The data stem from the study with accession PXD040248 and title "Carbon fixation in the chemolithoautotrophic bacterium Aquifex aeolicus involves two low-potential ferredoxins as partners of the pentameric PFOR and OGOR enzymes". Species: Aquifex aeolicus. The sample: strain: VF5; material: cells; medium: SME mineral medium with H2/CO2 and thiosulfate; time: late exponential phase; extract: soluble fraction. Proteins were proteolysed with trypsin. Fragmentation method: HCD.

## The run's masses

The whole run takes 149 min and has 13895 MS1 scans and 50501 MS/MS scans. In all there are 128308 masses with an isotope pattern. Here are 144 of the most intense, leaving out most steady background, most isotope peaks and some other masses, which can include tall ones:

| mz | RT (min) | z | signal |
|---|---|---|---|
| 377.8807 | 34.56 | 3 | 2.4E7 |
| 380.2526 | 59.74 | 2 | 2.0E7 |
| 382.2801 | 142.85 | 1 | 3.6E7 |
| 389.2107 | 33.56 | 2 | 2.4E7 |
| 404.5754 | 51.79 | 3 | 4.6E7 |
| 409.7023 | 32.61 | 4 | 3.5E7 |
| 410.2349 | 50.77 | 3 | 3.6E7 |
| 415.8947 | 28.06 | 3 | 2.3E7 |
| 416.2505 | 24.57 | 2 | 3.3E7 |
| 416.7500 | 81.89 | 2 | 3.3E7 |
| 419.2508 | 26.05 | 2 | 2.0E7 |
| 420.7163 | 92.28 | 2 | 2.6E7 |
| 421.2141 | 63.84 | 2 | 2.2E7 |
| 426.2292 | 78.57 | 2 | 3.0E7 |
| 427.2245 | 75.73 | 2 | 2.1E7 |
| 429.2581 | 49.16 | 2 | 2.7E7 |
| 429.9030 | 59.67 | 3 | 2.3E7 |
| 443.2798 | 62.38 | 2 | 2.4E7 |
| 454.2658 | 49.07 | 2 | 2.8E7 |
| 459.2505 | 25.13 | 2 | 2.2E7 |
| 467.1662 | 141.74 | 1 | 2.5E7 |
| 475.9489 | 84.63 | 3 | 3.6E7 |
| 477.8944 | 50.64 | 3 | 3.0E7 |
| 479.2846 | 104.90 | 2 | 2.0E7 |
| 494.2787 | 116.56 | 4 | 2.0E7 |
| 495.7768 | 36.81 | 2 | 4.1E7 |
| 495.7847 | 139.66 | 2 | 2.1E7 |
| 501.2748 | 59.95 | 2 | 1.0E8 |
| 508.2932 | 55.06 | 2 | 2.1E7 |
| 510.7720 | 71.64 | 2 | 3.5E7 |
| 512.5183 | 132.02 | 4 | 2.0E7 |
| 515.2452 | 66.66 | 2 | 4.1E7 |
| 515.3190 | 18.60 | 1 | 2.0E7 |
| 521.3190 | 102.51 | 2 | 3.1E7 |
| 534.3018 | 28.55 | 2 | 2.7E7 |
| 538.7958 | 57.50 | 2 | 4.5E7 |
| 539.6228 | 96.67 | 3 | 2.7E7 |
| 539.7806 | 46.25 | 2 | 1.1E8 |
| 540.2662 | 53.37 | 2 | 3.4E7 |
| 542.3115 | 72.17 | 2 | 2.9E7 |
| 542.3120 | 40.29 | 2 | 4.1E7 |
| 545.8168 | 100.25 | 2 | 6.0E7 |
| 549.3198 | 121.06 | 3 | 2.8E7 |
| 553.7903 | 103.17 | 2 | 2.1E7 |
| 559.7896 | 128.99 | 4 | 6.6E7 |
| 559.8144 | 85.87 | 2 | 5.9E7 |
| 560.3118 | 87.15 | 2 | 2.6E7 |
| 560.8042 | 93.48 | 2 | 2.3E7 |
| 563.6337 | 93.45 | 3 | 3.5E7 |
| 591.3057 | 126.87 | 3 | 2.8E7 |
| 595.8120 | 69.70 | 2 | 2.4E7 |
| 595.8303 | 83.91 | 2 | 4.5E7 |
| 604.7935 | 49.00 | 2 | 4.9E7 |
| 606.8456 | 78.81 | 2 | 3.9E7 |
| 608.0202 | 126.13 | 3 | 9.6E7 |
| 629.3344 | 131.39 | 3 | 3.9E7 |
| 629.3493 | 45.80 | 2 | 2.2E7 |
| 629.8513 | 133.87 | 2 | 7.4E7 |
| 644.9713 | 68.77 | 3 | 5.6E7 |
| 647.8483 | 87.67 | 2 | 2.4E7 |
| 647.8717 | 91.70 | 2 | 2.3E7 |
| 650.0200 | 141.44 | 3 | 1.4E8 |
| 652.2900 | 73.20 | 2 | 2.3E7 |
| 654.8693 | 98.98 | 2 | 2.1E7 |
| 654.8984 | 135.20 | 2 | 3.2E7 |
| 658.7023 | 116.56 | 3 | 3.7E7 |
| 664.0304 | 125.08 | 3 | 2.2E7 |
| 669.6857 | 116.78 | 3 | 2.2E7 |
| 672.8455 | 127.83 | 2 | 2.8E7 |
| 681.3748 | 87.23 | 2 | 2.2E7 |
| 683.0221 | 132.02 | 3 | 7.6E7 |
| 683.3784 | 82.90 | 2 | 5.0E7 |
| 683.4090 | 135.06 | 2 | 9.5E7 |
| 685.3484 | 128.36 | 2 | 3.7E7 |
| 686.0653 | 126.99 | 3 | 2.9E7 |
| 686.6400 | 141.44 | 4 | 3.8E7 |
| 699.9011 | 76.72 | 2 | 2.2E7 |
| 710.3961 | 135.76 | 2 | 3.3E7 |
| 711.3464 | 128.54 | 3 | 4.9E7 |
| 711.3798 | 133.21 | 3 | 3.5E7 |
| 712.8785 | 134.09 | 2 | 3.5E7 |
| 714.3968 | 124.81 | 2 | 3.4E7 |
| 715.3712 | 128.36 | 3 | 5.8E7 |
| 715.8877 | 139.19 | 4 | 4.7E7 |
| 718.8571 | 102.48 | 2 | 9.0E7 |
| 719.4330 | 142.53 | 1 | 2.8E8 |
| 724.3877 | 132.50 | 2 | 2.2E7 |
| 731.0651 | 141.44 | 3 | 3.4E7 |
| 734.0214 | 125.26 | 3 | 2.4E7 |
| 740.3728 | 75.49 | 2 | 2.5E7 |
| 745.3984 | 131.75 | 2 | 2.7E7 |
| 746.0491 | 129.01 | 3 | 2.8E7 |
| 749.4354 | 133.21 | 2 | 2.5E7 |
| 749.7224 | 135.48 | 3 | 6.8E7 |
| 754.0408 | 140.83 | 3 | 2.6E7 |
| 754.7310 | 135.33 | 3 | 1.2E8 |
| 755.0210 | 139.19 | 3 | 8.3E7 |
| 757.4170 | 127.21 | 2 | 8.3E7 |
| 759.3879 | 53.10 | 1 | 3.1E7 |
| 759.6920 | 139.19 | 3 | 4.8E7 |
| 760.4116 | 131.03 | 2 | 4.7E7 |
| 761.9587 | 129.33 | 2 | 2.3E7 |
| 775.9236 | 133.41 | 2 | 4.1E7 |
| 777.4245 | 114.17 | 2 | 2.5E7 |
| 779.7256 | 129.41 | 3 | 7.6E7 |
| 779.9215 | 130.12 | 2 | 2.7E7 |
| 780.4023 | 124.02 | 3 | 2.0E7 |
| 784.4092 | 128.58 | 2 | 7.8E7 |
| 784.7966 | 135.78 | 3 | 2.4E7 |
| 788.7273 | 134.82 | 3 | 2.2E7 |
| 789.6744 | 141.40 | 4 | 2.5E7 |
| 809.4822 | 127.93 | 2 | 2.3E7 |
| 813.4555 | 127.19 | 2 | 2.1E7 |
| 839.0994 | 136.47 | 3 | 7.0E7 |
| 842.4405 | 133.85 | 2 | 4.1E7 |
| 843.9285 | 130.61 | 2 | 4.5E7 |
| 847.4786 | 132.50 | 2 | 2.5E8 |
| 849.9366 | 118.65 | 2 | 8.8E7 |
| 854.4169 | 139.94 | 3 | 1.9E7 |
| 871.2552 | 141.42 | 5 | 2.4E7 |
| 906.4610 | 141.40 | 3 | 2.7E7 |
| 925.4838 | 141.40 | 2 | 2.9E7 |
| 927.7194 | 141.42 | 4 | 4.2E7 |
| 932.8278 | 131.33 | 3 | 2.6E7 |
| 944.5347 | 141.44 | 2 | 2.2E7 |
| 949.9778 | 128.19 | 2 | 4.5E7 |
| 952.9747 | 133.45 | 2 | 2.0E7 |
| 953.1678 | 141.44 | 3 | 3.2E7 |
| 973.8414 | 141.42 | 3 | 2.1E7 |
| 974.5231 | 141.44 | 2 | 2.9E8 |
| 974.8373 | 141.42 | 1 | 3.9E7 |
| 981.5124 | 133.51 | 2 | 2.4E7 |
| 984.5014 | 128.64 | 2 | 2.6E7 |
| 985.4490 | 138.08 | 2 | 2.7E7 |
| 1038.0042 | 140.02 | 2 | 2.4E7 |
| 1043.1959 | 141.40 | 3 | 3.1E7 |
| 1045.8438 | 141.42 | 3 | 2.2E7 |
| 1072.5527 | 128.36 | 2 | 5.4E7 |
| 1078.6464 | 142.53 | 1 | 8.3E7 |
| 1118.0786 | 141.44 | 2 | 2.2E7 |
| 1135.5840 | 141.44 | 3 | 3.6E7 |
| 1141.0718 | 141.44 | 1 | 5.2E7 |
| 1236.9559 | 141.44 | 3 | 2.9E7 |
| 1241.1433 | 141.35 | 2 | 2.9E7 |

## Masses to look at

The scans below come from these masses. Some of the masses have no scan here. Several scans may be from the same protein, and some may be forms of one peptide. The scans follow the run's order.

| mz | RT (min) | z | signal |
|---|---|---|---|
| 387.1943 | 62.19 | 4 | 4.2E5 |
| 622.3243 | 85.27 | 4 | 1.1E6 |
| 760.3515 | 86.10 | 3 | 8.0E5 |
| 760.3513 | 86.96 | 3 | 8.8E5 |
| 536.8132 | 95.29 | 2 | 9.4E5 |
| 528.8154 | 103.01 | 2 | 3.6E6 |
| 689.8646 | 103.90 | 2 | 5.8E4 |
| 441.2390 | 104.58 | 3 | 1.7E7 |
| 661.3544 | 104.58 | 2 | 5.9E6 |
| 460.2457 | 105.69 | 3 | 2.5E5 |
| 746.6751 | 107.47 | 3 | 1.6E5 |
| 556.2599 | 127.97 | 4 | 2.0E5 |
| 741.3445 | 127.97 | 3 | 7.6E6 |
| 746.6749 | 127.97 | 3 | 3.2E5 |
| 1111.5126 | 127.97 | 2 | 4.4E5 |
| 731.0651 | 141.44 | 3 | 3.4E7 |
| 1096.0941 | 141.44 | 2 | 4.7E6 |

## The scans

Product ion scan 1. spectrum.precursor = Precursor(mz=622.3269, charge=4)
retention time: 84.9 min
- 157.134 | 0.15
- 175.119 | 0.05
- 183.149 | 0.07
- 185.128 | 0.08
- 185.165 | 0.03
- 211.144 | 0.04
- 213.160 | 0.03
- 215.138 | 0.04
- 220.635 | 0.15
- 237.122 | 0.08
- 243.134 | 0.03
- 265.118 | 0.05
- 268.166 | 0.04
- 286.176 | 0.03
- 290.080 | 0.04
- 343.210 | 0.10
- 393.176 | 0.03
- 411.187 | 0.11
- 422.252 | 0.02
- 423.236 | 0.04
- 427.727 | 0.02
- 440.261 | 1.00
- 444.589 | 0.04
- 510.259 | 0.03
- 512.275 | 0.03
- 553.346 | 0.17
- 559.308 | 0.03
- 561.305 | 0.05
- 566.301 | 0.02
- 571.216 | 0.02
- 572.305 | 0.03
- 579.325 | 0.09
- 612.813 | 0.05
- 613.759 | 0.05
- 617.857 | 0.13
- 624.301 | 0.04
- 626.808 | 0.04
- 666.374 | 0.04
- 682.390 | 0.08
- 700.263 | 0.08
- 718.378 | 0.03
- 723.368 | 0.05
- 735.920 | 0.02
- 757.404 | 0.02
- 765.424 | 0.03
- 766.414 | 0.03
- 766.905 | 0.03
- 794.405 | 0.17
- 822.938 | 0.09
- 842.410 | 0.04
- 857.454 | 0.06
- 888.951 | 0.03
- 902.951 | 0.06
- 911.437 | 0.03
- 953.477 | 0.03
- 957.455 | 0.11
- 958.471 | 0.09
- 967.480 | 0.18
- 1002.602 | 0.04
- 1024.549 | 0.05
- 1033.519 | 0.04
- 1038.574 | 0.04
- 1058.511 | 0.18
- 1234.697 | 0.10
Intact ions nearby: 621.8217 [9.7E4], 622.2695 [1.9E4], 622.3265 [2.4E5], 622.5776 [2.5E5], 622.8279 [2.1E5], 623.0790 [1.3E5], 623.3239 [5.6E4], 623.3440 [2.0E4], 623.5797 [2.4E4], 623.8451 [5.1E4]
Fragment matches:
  175.119 y1
  183.149 a2
  211.144 b2
  215.138 internal EI-CO
  220.635 y4²⁺
  243.134 internal EI
  268.166 internal APV
  290.080 internal C(cam)E
  343.210 y3
  411.187 internal PPTD
  422.252 y4-H2O
  423.236 y4-NH3
  440.261 y4
  444.589 b12³⁺
  553.346 y5
  559.308 b10-H2O²⁺
  561.305 b5-H2O
  571.216 internal PPTDC(cam)
  579.325 b5
  617.857 b11²⁺
  626.808 y11²⁺
  666.374 b12²⁺
  682.390 y6
  700.263 internal PPTDC(cam)E
  757.404 internal PRDPYK
  765.424 b14²⁺
  822.938 b15²⁺
  842.410 y7
  902.951 b16²⁺
  957.455 y8
  958.471 b17-H2O²⁺
  967.480 b17²⁺
  1038.574 b9
  1058.511 y9
  1234.697 b11
Shortlist:
1) LPPRDPYKAPVPPTDC(cam)EIPPAR | 99%
From: Ferredoxin oxidoreductase alpha subunit (forA2, O67229)

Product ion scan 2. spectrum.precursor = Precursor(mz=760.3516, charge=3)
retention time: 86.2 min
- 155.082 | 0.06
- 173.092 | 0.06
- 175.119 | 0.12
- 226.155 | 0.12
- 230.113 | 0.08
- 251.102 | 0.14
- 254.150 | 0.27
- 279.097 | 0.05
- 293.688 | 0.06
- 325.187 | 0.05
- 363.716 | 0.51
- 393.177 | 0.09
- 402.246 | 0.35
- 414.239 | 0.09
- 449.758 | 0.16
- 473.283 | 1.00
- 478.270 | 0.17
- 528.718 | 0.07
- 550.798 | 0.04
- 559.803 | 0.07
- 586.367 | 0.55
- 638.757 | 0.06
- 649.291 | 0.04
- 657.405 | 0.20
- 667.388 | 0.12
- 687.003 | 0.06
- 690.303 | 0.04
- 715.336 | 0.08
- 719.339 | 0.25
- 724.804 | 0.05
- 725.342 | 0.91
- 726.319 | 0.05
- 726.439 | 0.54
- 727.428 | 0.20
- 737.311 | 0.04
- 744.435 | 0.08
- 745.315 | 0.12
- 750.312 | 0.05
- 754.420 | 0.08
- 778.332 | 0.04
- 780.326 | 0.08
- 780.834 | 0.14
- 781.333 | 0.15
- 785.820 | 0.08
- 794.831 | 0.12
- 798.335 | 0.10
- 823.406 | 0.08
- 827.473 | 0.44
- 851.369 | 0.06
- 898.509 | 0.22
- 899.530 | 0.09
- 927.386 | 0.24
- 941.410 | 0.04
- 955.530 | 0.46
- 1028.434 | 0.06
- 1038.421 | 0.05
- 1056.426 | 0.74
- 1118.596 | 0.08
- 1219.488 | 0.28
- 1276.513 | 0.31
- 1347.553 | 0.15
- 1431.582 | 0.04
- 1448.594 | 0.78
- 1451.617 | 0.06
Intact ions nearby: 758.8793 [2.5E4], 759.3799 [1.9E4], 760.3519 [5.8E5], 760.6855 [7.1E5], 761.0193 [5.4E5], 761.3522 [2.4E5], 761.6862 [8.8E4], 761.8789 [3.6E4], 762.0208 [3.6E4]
Fragment matches: none made
Shortlist: no reliable match

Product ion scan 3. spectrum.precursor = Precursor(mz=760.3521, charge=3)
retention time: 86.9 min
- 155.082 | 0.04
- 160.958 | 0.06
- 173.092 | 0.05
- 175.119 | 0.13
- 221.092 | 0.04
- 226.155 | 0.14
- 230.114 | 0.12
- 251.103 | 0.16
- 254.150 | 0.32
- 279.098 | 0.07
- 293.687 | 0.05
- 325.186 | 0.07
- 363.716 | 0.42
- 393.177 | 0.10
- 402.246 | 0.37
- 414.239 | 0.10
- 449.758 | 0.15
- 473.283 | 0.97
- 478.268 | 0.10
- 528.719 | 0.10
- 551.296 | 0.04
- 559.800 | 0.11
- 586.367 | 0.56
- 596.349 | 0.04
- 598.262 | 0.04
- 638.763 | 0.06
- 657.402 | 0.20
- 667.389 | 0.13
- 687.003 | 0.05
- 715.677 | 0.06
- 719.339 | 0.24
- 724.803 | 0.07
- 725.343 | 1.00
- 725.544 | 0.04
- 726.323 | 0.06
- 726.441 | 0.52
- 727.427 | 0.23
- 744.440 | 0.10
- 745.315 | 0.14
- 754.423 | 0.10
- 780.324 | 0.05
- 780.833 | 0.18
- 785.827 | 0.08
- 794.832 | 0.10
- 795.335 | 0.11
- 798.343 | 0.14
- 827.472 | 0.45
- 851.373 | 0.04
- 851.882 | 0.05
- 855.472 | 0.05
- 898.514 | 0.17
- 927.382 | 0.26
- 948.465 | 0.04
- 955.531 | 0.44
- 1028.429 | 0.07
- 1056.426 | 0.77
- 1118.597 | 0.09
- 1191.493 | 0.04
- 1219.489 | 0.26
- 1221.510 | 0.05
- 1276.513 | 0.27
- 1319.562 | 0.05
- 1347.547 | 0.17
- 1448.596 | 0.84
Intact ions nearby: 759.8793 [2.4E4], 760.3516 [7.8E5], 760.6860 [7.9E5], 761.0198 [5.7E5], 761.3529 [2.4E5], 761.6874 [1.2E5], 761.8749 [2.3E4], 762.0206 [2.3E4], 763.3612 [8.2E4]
Fragment matches: none made
Shortlist: not identified

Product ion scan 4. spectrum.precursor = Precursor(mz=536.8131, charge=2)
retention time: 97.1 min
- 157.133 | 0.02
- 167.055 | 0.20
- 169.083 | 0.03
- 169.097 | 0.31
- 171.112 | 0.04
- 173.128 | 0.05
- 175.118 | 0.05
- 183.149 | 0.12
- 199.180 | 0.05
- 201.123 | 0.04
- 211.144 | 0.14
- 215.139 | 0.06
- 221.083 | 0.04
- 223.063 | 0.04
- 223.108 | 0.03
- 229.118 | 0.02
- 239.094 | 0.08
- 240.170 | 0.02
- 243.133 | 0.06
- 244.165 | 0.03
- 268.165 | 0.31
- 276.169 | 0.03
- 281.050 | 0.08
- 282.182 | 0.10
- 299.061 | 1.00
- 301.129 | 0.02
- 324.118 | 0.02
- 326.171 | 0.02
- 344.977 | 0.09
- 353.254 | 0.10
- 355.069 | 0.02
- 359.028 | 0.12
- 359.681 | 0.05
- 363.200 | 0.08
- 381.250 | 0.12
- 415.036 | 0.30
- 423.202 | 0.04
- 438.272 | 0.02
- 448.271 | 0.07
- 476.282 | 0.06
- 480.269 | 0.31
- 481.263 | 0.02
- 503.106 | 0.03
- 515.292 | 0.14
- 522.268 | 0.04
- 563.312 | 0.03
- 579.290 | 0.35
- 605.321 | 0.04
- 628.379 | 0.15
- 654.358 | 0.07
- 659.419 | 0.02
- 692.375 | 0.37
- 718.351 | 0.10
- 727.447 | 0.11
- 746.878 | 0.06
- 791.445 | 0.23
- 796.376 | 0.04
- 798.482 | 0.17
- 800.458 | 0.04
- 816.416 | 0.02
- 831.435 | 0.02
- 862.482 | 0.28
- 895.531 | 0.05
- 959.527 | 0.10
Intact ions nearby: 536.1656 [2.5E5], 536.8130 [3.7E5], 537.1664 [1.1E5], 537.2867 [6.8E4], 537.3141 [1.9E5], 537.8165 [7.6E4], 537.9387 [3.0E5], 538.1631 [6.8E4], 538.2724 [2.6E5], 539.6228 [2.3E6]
Fragment matches:
  175.118 y1
  183.149 a2
  211.144 b2
  268.165 internal PAV
  276.169 y2
  282.182 b3
  353.254 a4
  381.250 b4
  423.202 y3
  438.272 internal PAVLG
  448.271 y9-CH4SO²⁺
  480.269 y9²⁺
  515.292 y5-CH4SO
  522.268 y4
  579.290 y5
  628.379 y6-CH4SO
  692.375 y6
  727.447 y7-CH4SO
  791.445 y7
  798.482 y8-CH4SO
  862.482 y8
  895.531 y9-CH4SO
  959.527 y9
Shortlist:
1) IPAVLGVM(ox)TR | 99%
From: Ferredoxin oxidoreductase alpha subunit (forA2, O67229)

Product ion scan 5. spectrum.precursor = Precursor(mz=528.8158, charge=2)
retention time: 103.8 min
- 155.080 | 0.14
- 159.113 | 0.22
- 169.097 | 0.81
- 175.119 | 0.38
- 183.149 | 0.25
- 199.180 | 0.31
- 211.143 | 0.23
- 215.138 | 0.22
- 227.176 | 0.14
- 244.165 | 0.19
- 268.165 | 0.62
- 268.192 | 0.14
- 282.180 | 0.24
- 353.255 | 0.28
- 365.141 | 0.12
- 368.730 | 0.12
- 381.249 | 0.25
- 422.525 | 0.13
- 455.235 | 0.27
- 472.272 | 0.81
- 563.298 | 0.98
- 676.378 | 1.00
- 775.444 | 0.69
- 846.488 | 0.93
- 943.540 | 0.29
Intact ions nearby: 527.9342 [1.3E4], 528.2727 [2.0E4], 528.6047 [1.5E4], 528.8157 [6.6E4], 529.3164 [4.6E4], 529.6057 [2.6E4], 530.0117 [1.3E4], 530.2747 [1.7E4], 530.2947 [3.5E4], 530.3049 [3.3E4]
Relative to scan 4, the neutral mass is about 15.99 Da lighter. Shared peaks include that scan's b2, b3, b4 and y1. Shifted by that mass: that scan's y5 to 563.298, y6 to 676.378, y7 to 775.444, y8 to 846.488, y9 to 943.540.
Fragment matches:
  169.097 internal PA
  175.119 y1
  183.149 a2
  211.143 b2
  268.165 internal PAV
  282.180 b3
  353.255 a4
  381.249 b4
  472.272 y9²⁺
  563.298 y5
  676.378 y6
  775.444 y7
  846.488 y8
  943.540 y9
Shortlist:
1) IPAVLGVMTR | 99%
From: Ferredoxin oxidoreductase alpha subunit (forA2, O67229)

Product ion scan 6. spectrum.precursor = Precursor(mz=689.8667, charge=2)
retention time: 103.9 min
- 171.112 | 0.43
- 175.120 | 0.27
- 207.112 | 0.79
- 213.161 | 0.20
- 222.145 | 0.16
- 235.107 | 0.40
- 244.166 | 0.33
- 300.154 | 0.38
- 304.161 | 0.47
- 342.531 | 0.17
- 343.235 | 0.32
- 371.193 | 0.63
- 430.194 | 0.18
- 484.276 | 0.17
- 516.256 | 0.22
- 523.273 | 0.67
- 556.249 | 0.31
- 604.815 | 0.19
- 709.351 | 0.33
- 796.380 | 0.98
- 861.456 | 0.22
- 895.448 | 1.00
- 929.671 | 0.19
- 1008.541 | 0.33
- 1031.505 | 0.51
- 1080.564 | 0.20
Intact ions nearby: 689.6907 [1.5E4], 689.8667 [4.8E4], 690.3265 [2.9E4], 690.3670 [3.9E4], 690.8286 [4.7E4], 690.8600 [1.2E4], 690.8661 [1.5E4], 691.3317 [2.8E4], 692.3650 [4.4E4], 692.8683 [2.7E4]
Fragment matches:
  171.112 b2
  175.120 y1
  213.161 internal IV
  300.154 b3
  371.193 b4
  484.276 b5
  523.273 y4
  604.815 y10²⁺
  709.351 y5
  796.380 y6
  895.448 y7
  1008.541 y8
Shortlist:
1) GLEAIVSWPGH(cam)R | 70%
From: Ferredoxin oxidoreductase alpha subunit (forA2, O67229), if the peptide is right

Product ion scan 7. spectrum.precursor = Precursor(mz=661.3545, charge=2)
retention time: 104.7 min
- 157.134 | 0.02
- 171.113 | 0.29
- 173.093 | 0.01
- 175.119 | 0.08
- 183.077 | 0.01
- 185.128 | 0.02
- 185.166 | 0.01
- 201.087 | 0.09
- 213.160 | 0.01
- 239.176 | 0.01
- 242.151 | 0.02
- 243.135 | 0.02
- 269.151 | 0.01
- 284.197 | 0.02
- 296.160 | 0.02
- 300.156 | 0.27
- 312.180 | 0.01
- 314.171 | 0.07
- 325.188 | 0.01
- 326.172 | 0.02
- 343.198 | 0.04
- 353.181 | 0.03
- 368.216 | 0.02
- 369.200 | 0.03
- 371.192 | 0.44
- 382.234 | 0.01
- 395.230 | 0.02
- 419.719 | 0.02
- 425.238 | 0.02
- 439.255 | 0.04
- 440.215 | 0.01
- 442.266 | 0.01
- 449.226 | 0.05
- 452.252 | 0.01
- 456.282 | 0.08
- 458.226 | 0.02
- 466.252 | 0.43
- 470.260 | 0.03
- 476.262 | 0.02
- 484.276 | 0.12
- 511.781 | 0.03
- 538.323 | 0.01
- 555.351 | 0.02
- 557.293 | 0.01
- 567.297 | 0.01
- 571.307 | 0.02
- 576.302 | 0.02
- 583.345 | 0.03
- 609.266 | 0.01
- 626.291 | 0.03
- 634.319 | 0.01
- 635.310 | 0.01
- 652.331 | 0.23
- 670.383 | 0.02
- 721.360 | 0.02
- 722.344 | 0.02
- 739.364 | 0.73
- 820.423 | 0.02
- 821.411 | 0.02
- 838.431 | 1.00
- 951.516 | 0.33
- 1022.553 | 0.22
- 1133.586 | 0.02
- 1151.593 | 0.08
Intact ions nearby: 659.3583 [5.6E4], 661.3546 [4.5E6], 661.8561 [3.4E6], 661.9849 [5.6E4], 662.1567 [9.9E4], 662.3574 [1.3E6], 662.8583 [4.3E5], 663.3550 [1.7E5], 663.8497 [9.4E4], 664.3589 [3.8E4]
Fragment matches:
  157.134 internal AI-CO
  171.113 b2
  173.093 internal EA-CO
  175.119 y1
  183.077 internal EA-H2O
  185.128 internal AI
  185.166 internal IV-CO
  201.087 internal EA
  213.160 internal IV
  243.135 internal LE
  284.197 internal AIV
  296.160 internal LEA-H2O
  300.156 b3
  312.180 y2
  314.171 internal LEA
  343.198 a4
  353.181 b4-H2O
  369.200 y3
  371.192 b4
  419.719 y7²⁺
  449.226 y4-NH3
  456.282 a5
  466.252 y4
  476.262 y8²⁺
  484.276 b5
  511.781 y9²⁺
  555.351 a6
  567.297 y10-H2O²⁺
  576.302 y10²⁺
  583.345 b6
  635.310 y5-NH3
  652.331 y5
  670.383 b7
  722.344 y6-NH3
  739.364 y6
  820.423 y7-H2O
  821.411 y7-NH3
  838.431 y7
  951.516 y8
  1022.553 y9
  1133.586 y10-H2O
  1151.593 y10
Shortlist:
1) GLEAIVSWPGHR | 99%
From: Ferredoxin oxidoreductase alpha subunit (forA2, O67229)

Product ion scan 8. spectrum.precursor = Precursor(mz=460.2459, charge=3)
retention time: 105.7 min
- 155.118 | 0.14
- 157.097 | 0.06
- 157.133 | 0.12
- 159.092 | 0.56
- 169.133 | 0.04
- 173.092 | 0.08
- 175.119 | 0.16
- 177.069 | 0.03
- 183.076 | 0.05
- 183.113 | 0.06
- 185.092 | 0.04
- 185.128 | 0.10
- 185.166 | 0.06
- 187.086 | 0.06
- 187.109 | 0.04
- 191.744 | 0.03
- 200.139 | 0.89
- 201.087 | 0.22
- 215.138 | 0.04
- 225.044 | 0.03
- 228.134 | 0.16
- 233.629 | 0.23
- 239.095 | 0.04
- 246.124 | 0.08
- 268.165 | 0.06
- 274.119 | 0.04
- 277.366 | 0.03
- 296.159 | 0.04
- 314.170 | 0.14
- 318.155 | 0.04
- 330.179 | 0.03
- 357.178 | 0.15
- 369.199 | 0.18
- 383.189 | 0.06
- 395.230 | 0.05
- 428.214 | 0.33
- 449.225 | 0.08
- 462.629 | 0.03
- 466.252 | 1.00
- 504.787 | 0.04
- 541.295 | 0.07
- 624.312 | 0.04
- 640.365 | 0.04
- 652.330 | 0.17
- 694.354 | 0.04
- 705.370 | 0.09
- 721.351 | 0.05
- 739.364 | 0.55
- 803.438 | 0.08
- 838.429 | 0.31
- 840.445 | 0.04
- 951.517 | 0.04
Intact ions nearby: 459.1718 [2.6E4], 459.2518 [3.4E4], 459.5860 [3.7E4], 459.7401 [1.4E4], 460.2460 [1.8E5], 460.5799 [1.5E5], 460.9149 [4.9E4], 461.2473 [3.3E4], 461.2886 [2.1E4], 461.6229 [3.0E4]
Compared with scan 7, this peptide measures about 57.02 Da heavier. Shared peaks include scan 7's y1, y3, y4, y5, y6, y7 and y8. Shifted by that mass: scan 7's b2 to 228.134, b3 to 357.178, b4 to 428.214, b5 to 541.295, b6 to 640.365.
Fragment matches:
  157.133 internal AI-CO
  159.092 immonium W
  173.092 internal EA-CO
  175.119 y1
  183.076 internal EA-H2O
  185.128 internal AI
  187.109 internal VS
  200.139 a2
  201.087 internal EA
  228.134 b2
  233.629 y4²⁺
  246.124 internal SW-CO
  274.119 internal SW
  296.159 internal LEA-H2O
  314.170 internal LEA
  318.155 y5-NH3²⁺
  357.178 b3
  369.199 y3
  428.214 b4
  449.225 y4-NH3
  466.252 y4
  541.295 b5
  640.365 b6
  652.330 y5
  721.351 y6-H2O
  739.364 y6
  838.429 y7
  951.517 y8
Shortlist:
1) (cam)-GLEAIVSWPGHR | 75%
From: Ferredoxin oxidoreductase alpha subunit (forA2, O67229), if the peptide is right

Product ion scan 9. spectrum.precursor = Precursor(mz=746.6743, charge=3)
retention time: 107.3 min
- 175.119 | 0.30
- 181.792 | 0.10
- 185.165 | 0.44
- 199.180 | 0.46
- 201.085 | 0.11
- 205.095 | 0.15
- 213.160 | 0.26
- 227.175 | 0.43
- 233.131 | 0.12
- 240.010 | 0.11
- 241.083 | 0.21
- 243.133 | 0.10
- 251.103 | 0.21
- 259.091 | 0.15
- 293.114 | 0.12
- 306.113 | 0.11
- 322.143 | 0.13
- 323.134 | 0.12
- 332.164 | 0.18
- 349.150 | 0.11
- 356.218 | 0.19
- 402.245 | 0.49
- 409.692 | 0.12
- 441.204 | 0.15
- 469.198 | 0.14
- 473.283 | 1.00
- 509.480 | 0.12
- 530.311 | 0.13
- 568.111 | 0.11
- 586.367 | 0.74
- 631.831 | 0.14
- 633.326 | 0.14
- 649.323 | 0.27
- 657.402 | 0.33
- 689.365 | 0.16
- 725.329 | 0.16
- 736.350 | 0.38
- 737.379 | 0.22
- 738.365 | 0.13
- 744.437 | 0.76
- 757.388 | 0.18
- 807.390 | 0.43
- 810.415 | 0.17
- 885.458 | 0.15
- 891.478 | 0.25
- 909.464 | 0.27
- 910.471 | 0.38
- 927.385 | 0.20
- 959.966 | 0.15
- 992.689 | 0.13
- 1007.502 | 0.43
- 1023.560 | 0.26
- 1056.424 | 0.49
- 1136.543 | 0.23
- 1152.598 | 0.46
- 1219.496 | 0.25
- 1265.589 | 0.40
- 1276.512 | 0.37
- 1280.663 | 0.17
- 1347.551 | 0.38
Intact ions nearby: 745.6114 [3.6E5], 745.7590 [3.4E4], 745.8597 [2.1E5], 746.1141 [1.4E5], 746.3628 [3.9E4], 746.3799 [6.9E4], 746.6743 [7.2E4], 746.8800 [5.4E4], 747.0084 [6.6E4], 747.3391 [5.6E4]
Fragment matches:
  175.119 y1
  251.103 a2
  306.113 internal AM(ox)S
  402.245 y4
  473.283 y5
  586.367 y6
  657.402 y7
  744.437 y8
  891.478 y9
  927.385 b7
  1056.424 b8
  1219.496 b9
  1276.512 b10
  1347.551 b11
Shortlist:
1) DYYRAEEEYGAM(ox)SAIAGAVR | 99%
From: Ferredoxin oxidoreductase alpha subunit (forA2, O67229)

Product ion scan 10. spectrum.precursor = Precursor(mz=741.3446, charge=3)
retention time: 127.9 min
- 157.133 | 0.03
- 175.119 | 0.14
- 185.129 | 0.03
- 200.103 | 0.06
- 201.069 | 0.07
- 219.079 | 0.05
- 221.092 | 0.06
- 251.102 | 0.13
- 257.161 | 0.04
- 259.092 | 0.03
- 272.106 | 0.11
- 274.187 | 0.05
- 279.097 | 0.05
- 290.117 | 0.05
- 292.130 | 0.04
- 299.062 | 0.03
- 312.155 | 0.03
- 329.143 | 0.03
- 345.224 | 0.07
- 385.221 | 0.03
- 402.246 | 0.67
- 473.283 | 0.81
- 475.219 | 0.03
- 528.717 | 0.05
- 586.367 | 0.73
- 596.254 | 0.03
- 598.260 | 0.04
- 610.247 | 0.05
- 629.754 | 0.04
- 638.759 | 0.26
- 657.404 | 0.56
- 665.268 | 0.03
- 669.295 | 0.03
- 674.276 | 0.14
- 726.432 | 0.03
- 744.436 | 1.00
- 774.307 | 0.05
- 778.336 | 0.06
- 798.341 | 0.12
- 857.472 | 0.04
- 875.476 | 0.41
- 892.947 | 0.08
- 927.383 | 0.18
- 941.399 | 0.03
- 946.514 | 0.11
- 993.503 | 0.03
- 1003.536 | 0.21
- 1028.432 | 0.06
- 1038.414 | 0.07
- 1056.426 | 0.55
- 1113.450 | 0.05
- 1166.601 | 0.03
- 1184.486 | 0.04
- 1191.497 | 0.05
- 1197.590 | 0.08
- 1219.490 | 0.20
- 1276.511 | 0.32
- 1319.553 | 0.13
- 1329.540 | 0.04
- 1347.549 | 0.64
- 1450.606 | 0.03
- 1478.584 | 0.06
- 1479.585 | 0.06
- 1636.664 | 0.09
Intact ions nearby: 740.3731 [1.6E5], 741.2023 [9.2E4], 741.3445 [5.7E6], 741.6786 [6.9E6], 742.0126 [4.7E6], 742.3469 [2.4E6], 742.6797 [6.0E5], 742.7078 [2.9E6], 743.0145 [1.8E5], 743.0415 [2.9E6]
Relative to scan 9, the neutral mass is about 15.99 Da lighter. Shared peaks include that scan's b10, b11, y1, y4, y5, y6, y7 and y8. Shifted by that mass: that scan's y9 to 875.476.
Fragment matches:
  157.133 internal AI-CO
  175.119 y1
  185.129 internal AI
  200.103 internal AGA
  201.069 internal MS-H2O
  219.079 internal MS
  221.092 internal YG
  251.102 a2
  257.161 y2-NH3
  259.092 internal EE
  272.106 internal AMS-H2O
  274.187 y2
  279.097 b2
  290.117 internal AMS
  292.130 internal YGA
  345.224 y3
  385.221 y4-NH3
  402.246 y4
  473.283 y5
  528.717 b8²⁺
  586.367 y6
  598.260 b4
  610.247 b9²⁺
  629.754 b10-H2O²⁺
  638.759 b10²⁺
  657.404 y7
  665.268 b11-H2O²⁺
  669.295 b5
  674.276 b11²⁺
  726.432 y8-H2O
  744.436 y8
  774.307 b13-H2O²⁺
  798.341 b6
  857.472 y9-H2O
  875.476 y9
  927.383 b7
  946.514 y10
  1003.536 y11
  1028.432 a8
  1038.414 b8-H2O
  1056.426 b8
  1166.601 y12
  1191.497 a9
  1219.490 b9
  1276.511 b10
  1319.553 a11
  1329.540 b11-H2O
  1347.549 b11
  1478.584 b12
  1479.585 b12 M+1
  1636.664 b14
Shortlist:
1) DYYRAEEEYGAMSAIAGAVR | 99%
From: Ferredoxin oxidoreductase alpha subunit (forA2, O67229)

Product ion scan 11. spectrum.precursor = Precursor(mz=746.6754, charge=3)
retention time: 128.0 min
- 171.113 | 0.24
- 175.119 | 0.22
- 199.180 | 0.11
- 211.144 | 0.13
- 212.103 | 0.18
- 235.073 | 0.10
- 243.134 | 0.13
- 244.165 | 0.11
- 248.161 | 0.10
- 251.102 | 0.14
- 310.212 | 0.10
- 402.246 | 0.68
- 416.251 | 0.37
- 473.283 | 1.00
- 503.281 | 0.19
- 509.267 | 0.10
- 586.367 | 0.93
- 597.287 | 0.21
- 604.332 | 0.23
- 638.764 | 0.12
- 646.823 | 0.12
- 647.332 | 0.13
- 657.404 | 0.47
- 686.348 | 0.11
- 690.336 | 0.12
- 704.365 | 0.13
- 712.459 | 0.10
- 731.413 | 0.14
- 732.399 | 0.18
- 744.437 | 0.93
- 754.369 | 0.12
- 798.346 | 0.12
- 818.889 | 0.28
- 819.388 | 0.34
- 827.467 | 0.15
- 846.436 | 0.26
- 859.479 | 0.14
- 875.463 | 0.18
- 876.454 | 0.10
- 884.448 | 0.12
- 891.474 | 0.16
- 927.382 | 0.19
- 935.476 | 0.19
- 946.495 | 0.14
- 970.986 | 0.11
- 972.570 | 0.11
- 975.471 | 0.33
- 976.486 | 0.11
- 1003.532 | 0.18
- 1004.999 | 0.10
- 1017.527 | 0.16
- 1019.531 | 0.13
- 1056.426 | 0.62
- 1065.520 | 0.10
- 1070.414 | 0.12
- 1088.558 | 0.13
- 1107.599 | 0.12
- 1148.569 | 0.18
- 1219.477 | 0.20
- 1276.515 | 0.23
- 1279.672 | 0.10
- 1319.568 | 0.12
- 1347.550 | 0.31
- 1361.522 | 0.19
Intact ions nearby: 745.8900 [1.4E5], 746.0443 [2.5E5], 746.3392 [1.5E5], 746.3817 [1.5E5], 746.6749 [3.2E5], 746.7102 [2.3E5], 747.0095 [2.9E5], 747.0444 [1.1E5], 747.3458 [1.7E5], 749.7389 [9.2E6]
Same precursor as scan 9, but 21 min later. The peaks in common include scan 9's b11, y1, y4, y5, y6, y7, y8 and y9.
Fragment matches:
  171.113 internal AV
  175.119 y1
  235.073 internal M(ox)S
  251.102 a2
  402.246 y4
  473.283 y5
  586.367 y6
  638.764 b10²⁺
  657.404 y7
  744.437 y8
  798.346 b6
  891.474 y9
  927.382 b7
  1019.531 y11
  1056.426 b8
  1276.515 b10
  1347.550 b11
Shortlist:
1) DYYRAEEEYGAM(ox)SAIAGAVR | 99%
From: Ferredoxin oxidoreductase alpha subunit (forA2, O67229)

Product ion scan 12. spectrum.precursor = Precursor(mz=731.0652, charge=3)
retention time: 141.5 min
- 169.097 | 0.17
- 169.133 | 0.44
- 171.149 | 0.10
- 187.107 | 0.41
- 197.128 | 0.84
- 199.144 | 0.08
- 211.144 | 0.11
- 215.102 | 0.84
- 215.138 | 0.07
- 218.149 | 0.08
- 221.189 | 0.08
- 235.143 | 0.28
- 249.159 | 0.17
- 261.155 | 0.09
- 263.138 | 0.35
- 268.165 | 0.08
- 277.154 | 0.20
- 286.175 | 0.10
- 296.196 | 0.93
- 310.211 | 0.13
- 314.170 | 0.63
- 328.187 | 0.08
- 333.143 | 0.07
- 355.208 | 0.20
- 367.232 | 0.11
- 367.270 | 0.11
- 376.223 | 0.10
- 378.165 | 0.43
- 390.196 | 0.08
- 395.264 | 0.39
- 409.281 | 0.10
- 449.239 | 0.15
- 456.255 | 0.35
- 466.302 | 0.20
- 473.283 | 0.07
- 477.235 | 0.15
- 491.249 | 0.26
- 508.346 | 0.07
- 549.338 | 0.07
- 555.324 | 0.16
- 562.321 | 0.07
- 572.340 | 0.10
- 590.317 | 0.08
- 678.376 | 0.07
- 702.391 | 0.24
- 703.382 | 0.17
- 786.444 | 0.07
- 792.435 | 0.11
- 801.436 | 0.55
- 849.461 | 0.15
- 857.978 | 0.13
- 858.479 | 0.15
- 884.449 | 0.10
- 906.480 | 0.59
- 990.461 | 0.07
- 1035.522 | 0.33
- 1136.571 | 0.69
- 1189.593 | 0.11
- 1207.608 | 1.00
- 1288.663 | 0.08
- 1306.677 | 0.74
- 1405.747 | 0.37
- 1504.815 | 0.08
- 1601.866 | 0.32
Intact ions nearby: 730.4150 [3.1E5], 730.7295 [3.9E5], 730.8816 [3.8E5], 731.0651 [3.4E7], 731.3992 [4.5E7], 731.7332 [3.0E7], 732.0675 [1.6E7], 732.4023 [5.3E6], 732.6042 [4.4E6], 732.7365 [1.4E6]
Fragment matches:
  169.133 internal PV-CO
  171.149 internal VV-CO
  187.107 a2
  197.128 internal PV
  199.144 internal VV
  211.144 internal LP
  215.102 b2
  218.149 y2
  235.143 internal VY-CO
  249.159 internal YL-CO
  263.138 internal VY
  277.154 internal YL
  286.175 a3
  296.196 internal PVV
  310.211 internal LPV
  314.170 b3
  355.208 y3
  376.223 internal VYL
  378.165 internal DVY
  395.264 internal PVVV
  409.281 internal LPVV
  449.239 a4
  456.255 y4
  466.302 internal PVVVA
  477.235 b4
  491.249 internal DVYL
  555.324 y5
  562.321 a5
  590.317 b5
  702.391 y6
  703.382 y13²⁺
  786.444 b7
  792.435 y15-H2O²⁺
  801.436 y15²⁺
  849.461 y7
  857.978 y16²⁺
  858.479 y16²⁺ M+1
  906.480 y8
  1035.522 y9
  1136.571 y10
  1189.593 y11-H2O
  1207.608 y11
  1288.663 y12-H2O
  1306.677 y12
  1405.747 y13
  1504.815 y14
  1601.866 y15
Shortlist:
1) VDVYLPVVVATEGFFVTHAK | 99%
From: Ferredoxin oxidoreductase alpha subunit (forA2, O67229)

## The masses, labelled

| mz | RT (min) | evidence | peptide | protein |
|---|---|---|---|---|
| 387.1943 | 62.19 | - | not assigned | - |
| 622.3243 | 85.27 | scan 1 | LPPRDPYKAPVPPTDC(cam)EIPPAR | forA2 |
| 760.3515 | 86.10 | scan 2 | not assigned | - |
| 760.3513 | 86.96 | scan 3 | not assigned | - |
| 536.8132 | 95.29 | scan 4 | IPAVLGVM(ox)TR | forA2 |
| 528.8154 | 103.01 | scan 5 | IPAVLGVMTR | forA2 |
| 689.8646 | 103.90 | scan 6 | GLEAIVSWPGH(cam)R (uncertain) | forA2, if the peptide is right |
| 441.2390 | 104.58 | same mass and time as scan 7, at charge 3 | GLEAIVSWPGHR | forA2 |
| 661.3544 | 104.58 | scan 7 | GLEAIVSWPGHR | forA2 |
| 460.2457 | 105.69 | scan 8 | (cam)-GLEAIVSWPGHR (uncertain) | forA2, if the peptide is right |
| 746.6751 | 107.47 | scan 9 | DYYRAEEEYGAM(ox)SAIAGAVR | forA2 |
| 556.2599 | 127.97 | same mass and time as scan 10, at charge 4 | DYYRAEEEYGAMSAIAGAVR | forA2 |
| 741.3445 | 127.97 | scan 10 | DYYRAEEEYGAMSAIAGAVR | forA2 |
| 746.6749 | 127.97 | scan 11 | DYYRAEEEYGAM(ox)SAIAGAVR | forA2 |
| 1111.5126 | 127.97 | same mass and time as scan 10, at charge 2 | DYYRAEEEYGAMSAIAGAVR | forA2 |
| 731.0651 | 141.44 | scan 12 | VDVYLPVVVATEGFFVTHAK | forA2 |
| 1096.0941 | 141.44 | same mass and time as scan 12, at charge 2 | VDVYLPVVVATEGFFVTHAK | forA2 |

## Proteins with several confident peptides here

- Scans 1, 4, 5, 7, 9, 10, 11 and 12: 5 peptides of Ferredoxin oxidoreductase alpha subunit (forA2, O67229). These scans cover residues 67-86, 103-124, 172-191 and 203-224 of its 389 residues. Scans 6 and 8 may belong here too.